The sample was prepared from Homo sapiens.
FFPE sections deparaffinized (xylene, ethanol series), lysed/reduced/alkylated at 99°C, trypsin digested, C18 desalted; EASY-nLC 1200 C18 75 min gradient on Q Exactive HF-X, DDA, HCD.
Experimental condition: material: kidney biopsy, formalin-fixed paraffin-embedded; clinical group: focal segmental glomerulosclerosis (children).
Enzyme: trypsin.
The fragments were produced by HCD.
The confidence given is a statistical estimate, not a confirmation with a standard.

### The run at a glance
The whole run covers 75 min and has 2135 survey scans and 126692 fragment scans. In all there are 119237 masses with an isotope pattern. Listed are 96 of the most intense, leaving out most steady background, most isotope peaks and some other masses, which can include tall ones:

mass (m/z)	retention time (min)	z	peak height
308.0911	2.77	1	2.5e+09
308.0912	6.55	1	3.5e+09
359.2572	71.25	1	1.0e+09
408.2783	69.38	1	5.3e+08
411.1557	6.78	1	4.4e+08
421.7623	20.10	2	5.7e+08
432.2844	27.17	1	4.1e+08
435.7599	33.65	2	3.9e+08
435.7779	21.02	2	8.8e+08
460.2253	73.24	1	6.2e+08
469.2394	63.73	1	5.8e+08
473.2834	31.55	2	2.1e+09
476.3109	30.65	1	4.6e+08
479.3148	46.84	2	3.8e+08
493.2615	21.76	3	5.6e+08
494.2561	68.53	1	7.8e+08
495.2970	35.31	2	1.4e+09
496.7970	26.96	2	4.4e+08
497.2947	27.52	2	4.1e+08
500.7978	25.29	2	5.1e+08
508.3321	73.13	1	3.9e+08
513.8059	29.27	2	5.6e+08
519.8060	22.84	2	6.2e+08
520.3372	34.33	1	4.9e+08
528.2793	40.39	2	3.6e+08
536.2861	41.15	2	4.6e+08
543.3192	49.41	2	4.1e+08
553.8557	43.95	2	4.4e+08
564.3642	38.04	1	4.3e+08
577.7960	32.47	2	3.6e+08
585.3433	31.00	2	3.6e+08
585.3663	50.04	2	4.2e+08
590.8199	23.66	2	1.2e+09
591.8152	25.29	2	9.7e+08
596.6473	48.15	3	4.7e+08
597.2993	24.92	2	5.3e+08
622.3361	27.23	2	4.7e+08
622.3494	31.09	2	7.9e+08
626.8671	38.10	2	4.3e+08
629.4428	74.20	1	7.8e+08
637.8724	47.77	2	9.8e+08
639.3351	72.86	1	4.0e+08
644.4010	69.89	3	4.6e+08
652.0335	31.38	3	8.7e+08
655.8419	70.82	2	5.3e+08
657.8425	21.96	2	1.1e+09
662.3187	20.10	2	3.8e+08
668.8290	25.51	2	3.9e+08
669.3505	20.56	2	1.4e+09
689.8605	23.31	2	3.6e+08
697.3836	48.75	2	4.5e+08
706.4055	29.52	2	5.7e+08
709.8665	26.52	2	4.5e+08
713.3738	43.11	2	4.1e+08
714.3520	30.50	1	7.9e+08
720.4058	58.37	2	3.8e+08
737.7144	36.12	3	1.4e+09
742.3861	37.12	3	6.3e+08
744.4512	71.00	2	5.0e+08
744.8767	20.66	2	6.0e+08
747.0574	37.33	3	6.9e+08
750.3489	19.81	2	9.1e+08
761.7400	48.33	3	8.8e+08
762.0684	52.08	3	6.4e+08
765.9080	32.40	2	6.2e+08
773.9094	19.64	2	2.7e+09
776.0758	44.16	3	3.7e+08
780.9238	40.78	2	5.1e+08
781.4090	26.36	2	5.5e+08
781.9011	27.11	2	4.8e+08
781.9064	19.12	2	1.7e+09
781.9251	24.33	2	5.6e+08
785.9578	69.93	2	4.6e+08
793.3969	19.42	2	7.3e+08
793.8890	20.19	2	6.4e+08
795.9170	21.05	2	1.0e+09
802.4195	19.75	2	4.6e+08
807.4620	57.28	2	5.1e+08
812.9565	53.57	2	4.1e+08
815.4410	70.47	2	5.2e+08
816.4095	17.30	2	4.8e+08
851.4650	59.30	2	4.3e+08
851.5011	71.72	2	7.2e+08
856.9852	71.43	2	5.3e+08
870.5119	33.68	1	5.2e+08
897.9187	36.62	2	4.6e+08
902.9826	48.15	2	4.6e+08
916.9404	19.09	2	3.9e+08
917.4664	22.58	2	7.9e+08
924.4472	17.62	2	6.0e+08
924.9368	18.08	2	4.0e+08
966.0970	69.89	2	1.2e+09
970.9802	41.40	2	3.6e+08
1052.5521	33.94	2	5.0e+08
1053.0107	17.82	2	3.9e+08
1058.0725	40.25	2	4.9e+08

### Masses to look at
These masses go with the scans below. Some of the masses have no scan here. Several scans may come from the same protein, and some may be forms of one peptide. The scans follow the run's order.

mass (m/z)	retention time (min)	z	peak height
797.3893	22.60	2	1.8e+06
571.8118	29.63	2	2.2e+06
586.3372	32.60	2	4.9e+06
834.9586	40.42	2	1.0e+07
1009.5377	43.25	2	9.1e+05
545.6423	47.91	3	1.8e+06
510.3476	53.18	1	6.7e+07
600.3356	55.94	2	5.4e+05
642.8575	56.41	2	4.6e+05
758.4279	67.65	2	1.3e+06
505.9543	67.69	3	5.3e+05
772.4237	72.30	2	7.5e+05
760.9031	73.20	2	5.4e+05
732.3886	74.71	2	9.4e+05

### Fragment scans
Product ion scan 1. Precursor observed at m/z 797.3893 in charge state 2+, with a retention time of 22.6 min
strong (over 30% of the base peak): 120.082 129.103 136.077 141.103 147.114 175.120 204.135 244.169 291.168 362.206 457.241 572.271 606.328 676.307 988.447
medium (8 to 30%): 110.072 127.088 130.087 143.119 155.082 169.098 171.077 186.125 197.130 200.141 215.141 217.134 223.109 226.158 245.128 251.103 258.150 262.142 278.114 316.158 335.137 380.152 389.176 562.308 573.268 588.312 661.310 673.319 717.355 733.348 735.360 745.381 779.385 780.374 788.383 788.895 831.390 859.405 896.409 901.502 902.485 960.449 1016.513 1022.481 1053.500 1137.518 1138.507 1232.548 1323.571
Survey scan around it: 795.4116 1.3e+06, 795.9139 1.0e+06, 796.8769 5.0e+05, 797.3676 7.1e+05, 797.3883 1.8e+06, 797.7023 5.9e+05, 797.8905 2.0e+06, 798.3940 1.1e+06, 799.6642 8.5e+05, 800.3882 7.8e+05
Fragment assignments: 147.114 is y1+, 204.135 is y2+, 291.168 is y3+, 362.206 is y4+, 606.328 is y6+, 735.360 is y7+, 1323.571 is y11+, 733.348 is y13++, 200.141 is b2+, 572.271 is b5+, 673.319 is b6+, 859.405 is b7+, 988.447 is b8+, 1232.548 is b10+, 129.103 is y1-H2O+, 130.087 is y1-NH3+, 186.125 is y2-H2O+, 588.312 is y6-H2O+, 717.355 is y7-H2O+, 960.449 is a8+, 788.383 is p-H2O++, 217.134 is internal-PF-CO, 245.128 is internal-PF, 120.082 is F immonium
Interpretation: KAADE(+57.02)TWEPFASGK - 40%; alternatively KAAD(+57.02)ETWEPFASGK - 30%
The peaks do not settle the modification site.
Protein: Transthyretin (TTR, O46375, Bos taurus), a common contaminant, if the peptide is right

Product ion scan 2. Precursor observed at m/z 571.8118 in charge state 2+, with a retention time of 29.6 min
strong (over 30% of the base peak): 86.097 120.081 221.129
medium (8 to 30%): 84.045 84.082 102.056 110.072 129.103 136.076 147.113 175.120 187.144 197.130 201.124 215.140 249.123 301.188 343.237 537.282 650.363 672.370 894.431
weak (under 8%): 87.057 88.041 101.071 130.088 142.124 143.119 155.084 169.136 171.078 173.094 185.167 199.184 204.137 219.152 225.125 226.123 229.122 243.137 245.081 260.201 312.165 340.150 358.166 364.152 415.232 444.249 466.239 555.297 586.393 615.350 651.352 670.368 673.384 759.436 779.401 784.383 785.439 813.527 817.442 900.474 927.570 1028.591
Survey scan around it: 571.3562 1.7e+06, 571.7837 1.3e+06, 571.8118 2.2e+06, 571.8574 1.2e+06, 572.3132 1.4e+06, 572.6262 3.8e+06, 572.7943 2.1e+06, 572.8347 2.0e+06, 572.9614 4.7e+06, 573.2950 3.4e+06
Fragment assignments: 147.113 is y1+, 204.137 is y2+, 301.188 is y3+, 415.232 is y4+, 615.350 is y6+, 672.370 is y7+, 785.439 is y8+, 900.474 is y9+, 243.137 is b2+, 358.166 is b3+, 129.103 is y1-H2O+, 130.088 is y1-NH3+, 225.125 is b2-H2O+, 340.150 is b3-H2O+, 102.056 is a1+, 215.140 is a2+, 155.084 is internal-PG, 201.124 is internal-SL, 84.045 is E-H2O immonium, 84.082 is K-NH3 immonium, 86.097 is L/I immonium, 87.057 is N immonium, 88.041 is D immonium
Interpretation: ELDLGSLNPGK - 99%
Protein: Hexokinase HKDC1 (HKDC1, Q2TB90)
Another precursor seems to contribute: TFDEIASGFR, charge 2, m/z 571.78; its peaks: 175.120 is y1+, 249.123 is b2+, 364.152 is b3+, 537.282 is y5+, 650.363 is y6+, 894.431 is y8+

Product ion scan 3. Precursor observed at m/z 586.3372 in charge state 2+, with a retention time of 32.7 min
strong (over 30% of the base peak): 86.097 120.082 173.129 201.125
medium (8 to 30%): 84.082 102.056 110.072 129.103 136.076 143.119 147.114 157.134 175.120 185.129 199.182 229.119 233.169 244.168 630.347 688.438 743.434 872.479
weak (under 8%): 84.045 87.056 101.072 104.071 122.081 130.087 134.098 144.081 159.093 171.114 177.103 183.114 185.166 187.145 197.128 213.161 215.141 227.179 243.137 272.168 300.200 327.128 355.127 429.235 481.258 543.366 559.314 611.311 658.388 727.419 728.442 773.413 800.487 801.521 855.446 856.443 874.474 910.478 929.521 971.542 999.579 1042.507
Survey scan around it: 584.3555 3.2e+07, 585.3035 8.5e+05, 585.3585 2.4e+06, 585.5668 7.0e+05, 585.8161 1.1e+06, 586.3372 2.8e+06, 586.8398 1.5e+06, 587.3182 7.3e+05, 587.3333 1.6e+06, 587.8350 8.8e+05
Fragment assignments: 147.114 is y1+, 244.168 is y2+, 559.314 is y5+, 630.347 is y6+, 743.434 is y7+, 872.479 is y8+, 971.542 is y9+, 201.125 is b2+, 429.235 is b4+, 129.103 is y1-H2O+, 130.087 is y1-NH3+, 855.446 is y8-NH3+, 183.114 is b2-H2O+, 173.129 is a2+, 157.134 is internal-IA-CO, 185.129 is internal-IA, 185.166 is internal-LV-CO, 197.128 is internal-VP, 213.161 is internal-LV, 215.141 is internal-EI-CO, 229.119 is internal-VE, 243.137 is internal-EI, 84.045 is E-H2O immonium, 84.082 is K-NH3 immonium, 86.097 is L/I immonium, 102.056 is E immonium, 856.443 is y8-NH3+ isotope
Interpretation: SLVEIADTVPK - 99%
Protein: Importin-5 (IPO5, O00410) (or a close relative)

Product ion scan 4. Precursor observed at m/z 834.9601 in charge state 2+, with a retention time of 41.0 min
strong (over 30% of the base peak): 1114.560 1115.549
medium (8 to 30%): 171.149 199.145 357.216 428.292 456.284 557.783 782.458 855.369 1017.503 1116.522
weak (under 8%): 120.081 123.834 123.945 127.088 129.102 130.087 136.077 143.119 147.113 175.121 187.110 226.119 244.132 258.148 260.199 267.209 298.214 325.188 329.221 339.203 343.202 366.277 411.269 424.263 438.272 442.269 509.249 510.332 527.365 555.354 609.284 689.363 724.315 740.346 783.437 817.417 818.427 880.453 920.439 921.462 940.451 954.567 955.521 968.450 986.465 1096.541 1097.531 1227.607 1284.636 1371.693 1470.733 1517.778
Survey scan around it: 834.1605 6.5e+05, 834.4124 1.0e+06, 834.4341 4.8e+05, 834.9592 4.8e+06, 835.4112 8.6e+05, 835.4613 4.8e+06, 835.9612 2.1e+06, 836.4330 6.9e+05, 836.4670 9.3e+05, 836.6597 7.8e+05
Fragment assignments: 147.113 is y1+, 260.199 is y2+, 689.363 is y5+, 920.439 is y8+, 1017.503 is y9+, 509.249 is y9++, 1114.560 is y10+, 557.783 is y10++, 1284.636 is y12+, 1371.693 is y13+, 199.145 is b2+, 298.214 is b3+, 442.269 is b5+, 555.354 is b6+, 129.102 is y1-H2O+, 130.087 is y1-NH3+, 357.216 is y3-H2O+, 1096.541 is y10-H2O+, 1097.531 is y10-NH3+, 424.263 is b5-H2O+, 171.149 is a2+, 187.110 is internal-VS, 226.119 is internal-VSG-H2O, 244.132 is internal-VSG, 258.148 is internal-SGL
Interpretation: VVVSGLPPSGSWQDLK - 99%
Protein: Serine/arginine-rich splicing factor 1 (SRSF1, Q07955)

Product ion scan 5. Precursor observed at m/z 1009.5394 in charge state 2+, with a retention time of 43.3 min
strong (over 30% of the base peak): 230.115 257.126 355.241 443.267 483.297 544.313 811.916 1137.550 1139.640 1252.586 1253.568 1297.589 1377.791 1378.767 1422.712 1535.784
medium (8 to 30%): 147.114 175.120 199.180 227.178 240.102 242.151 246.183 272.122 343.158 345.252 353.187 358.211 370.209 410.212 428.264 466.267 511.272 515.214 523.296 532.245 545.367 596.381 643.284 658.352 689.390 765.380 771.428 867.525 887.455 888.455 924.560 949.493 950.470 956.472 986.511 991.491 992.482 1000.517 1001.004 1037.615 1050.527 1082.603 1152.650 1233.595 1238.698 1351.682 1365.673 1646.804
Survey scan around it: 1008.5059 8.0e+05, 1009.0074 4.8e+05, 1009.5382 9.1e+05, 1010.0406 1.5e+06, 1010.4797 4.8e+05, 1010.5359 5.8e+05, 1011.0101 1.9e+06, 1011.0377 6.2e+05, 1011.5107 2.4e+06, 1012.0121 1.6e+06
Fragment assignments: 147.114 is y1+, 246.183 is y2+, 345.252 is y3+, 545.367 is y5+, 1050.527 is y9+, 1137.550 is y10+, 1252.586 is y11+, 1365.673 is y12+, 1422.712 is y13+, 1535.784 is y14+, 227.178 is b2+, 355.241 is b3+, 483.297 is b4+, 596.381 is b5+, 771.428 is y7-H2O+, 1646.804 is y15-NH3+, 887.455 is y16-H2O++, 466.267 is b4-NH3+, 199.180 is a2+, 1000.517 is p-H2O++, 1001.004 is p-NH3++, 370.209 is internal-LQQ
Interpretation: ILQQLGLDSTC(+57.02)EDSIVVK - 99%
Protein: Hexokinase HKDC1 (HKDC1, Q2TB90)

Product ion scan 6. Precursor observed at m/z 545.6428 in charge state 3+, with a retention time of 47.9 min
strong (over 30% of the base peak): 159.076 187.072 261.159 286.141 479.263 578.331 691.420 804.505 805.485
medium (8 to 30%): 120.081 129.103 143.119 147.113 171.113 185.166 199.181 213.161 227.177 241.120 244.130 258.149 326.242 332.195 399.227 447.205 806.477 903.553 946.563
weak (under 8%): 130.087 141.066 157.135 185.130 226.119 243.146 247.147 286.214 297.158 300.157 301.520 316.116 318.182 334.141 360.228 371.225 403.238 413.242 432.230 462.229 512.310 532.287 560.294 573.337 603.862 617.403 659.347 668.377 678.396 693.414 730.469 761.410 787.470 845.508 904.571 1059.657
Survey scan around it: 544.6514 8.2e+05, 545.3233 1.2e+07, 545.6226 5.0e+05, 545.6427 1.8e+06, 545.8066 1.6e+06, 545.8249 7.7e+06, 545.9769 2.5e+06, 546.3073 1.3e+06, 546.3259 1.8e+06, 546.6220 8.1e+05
Fragment assignments: 147.113 is y1+, 617.403 is y5+, 730.469 is y6+, 845.508 is y7+, 946.563 is y8+, 1059.657 is y9+, 603.862 is y10++, 668.377 is y11++, 761.410 is y13++, 171.113 is b2+, 300.157 is b3+, 129.103 is y1-H2O+, 130.087 is y1-NH3+, 143.119 is a2+, 120.081 is F immonium
Interpretation: IGEEFLTDLSQLK(+14.02)K - 35%
Protein: Glycogen phosphorylase, brain form (PYGB, P11216), if the peptide is right

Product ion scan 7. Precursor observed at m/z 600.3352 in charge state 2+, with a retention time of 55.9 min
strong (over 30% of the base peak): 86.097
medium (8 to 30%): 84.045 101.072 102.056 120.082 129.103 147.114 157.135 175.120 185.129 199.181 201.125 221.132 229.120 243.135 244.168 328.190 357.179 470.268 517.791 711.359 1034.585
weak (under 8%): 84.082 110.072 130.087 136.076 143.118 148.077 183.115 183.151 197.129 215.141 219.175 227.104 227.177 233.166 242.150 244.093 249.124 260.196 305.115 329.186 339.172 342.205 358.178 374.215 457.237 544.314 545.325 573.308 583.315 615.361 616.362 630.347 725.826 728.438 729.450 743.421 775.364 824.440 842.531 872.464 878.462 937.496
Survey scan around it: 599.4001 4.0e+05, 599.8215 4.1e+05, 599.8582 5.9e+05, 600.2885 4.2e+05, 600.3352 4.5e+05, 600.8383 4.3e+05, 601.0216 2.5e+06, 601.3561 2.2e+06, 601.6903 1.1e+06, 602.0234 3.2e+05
Relative to scan 3, the neutral mass is about 28.00 Da heavier. The peaks in common include that scan's y1+, y2+, y6+, y7+ and y8+. Moved by the same mass: that scan's b2+ to 229.120, b4+ to 457.237.
Fragment assignments: 147.114 is y1+, 244.168 is y2+, 630.347 is y6+, 743.421 is y7+, 872.464 is y8+, 229.120 is b2+, 328.190 is b3+, 457.237 is b4+, 129.103 is y1-H2O+, 130.087 is y1-NH3+, 201.125 is a2+, 342.205 is internal-LVE, 84.045 is E-H2O immonium, 84.082 is K-NH3 immonium, 86.097 is L/I immonium, 102.056 is E immonium
Interpretation: (+27.99)-SLVEIADTVPK - 85%
Protein: Importin-5 (IPO5, O00410) (or a close relative)

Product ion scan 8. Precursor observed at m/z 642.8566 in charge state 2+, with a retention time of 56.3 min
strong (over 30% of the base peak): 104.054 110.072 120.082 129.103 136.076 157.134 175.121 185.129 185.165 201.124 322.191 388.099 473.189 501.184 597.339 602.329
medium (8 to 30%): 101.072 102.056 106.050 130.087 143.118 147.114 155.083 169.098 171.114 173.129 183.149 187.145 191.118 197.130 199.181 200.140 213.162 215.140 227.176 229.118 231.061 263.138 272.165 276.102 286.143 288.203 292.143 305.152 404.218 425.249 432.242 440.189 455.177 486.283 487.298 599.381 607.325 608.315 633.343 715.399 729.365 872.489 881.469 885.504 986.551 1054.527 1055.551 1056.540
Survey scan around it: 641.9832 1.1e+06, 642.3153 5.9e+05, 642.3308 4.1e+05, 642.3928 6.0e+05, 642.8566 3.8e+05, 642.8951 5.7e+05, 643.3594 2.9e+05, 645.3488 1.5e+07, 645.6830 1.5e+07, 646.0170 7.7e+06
Fragment assignments: 175.121 is y1+, 288.203 is y2+, 597.339 is y5+, 881.469 is y8+, 305.152 is b2+, 404.218 is b3+, 432.242 is y8-H2O++, 136.076 is Y immonium
Interpretation: (+27.99)-IYVGNLPPDIR - 30%
Protein: Serine/arginine-rich splicing factor 1 (SRSF1, Q07955), if the peptide is right

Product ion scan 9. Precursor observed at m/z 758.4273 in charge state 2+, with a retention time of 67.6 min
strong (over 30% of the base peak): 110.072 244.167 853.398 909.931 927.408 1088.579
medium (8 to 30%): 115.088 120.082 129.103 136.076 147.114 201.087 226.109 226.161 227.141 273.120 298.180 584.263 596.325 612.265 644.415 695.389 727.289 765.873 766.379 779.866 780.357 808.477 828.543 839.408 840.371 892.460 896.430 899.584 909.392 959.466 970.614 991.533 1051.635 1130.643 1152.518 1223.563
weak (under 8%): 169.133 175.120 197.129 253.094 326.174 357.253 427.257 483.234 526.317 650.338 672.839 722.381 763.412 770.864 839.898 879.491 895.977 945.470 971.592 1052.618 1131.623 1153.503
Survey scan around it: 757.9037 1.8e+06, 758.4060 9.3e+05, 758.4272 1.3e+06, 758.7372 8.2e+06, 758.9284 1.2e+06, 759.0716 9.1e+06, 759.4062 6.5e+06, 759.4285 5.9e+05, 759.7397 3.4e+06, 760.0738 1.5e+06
Fragment assignments: 175.120 is y1+, 644.415 is y6+, 828.543 is y8+, 899.584 is y9+, 970.614 is y10+, 1130.643 is y11+, 273.120 is b3+
Interpretation: SANLC(+57.02)AAALAAILTR - 90%
Protein: Hexokinase HKDC1 (HKDC1, Q2TB90)

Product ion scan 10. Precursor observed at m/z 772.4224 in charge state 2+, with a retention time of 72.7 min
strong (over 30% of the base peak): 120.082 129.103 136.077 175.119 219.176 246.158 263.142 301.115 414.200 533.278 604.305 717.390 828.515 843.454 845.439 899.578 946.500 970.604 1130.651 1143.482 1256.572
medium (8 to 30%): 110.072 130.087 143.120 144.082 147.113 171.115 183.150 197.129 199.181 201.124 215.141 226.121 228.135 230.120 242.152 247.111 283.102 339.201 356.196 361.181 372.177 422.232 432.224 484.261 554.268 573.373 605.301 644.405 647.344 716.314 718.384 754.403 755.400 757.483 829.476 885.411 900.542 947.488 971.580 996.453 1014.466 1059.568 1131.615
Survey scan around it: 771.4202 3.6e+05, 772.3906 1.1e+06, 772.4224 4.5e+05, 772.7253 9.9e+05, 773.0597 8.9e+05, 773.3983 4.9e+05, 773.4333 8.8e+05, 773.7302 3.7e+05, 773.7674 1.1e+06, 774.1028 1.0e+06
Compared with scan 9, the neutral mass is about 27.99 Da heavier. Recurring here: scan 9's y1+, y6+, y9+, y10+ and y11+. Shifted by that mass: scan 9's b3+ to 301.115.
Fragment assignments: 175.119 is y1+, 573.373 is y5+, 644.405 is y6+, 757.483 is y7+, 828.515 is y8+, 899.578 is y9+, 970.604 is y10+, 1130.651 is y11+, 301.115 is b3+, 414.200 is b4+, 716.314 is b7+, 283.102 is b3-H2O+
Interpretation: (+27.99)-SANLC(+57.02)AAALAAILTR - 85%
Protein: Hexokinase HKDC1 (HKDC1, Q2TB90)

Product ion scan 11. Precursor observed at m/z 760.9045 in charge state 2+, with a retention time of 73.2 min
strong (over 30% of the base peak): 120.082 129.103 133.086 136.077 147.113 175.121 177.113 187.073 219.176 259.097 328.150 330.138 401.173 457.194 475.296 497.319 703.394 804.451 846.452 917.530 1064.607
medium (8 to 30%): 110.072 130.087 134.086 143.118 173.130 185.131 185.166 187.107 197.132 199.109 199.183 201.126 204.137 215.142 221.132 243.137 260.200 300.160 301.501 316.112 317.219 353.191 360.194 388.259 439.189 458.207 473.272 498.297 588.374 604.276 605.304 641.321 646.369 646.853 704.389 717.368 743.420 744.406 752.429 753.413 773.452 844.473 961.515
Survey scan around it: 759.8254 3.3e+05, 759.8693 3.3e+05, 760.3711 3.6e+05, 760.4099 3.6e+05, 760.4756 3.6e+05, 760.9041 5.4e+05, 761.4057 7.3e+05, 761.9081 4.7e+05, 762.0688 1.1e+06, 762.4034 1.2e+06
Fragment assignments: 147.113 is y1+, 260.200 is y2+, 388.259 is y3+, 475.296 is y4+, 588.374 is y5+, 703.394 is y6+, 804.451 is y7+, 917.530 is y8+, 1064.607 is y9+, 199.109 is b2+, 328.150 is b3+, 457.194 is b4+, 604.276 is b5+, 129.103 is y1-H2O+, 130.087 is y1-NH3+, 439.189 is b4-H2O+, 300.160 is a3+, 120.082 is F immonium
Interpretation: (+27.99)-IGEEFLTDLSQLK - 90%
Protein: Glycogen phosphorylase, brain form (PYGB, P11216)

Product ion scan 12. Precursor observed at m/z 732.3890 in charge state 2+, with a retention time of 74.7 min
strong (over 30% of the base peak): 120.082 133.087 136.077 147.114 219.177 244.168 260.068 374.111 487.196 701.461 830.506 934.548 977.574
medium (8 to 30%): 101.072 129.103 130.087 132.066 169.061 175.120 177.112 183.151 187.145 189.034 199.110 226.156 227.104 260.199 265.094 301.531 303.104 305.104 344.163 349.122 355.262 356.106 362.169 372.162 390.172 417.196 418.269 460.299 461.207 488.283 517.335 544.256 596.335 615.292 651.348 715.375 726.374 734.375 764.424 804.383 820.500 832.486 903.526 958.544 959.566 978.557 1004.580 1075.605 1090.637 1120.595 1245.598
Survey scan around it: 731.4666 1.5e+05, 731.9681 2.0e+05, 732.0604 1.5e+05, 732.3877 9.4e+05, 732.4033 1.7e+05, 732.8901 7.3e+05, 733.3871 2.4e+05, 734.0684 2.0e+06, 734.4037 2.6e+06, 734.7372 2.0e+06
Fragment assignments: 147.114 is y1+, 260.199 is y2+, 418.269 is y4+, 517.335 is y5+, 701.461 is y7+, 830.506 is y8+, 977.574 is y9+, 189.034 is b1+, 260.068 is b2+, 374.111 is b3+, 487.196 is b4+, 129.103 is y1-H2O+, 130.087 is y1-NH3+, 959.566 is y9-H2O+, 356.106 is b3-H2O+, 120.082 is F immonium
Interpretation: (+27.99)-C(+57.02)ANLFEALVGTLK - 90%
Protein: Costars family protein ABRACL (ABRACL, Q9P1F3)

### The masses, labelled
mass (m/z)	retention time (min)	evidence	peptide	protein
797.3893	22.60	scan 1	KAADE(+57.02)TWEPFASGK (only a guess)	TTR of Bos taurus, a contaminant, if the peptide is right
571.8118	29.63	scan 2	ELDLGSLNPGK	HKDC1
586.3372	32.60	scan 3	SLVEIADTVPK	IPO5 (or a close relative)
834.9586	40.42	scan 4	VVVSGLPPSGSWQDLK	SRSF1
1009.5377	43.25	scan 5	ILQQLGLDSTC(+57.02)EDSIVVK	HKDC1
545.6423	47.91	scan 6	IGEEFLTDLSQLK(+14.02)K (only a guess)	PYGB, if the peptide is right
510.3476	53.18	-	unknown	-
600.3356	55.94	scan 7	(+27.99)-SLVEIADTVPK	IPO5 (or a close relative)
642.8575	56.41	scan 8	(+27.99)-IYVGNLPPDIR (only a guess)	SRSF1, if the peptide is right
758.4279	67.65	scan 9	SANLC(+57.02)AAALAAILTR	HKDC1
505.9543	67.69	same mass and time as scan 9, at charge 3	SANLC(+57.02)AAALAAILTR	HKDC1
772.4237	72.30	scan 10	(+27.99)-SANLC(+57.02)AAALAAILTR	HKDC1
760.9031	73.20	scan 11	(+27.99)-IGEEFLTDLSQLK	PYGB
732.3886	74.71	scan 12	(+27.99)-C(+57.02)ANLFEALVGTLK	ABRACL

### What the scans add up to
- Scans 2, 5, 9 and 10: 3 peptides of Hexokinase HKDC1 (HKDC1, Q2TB90). These scans cover residues 280-290, 382-396 and 802-819 of its 917 residues.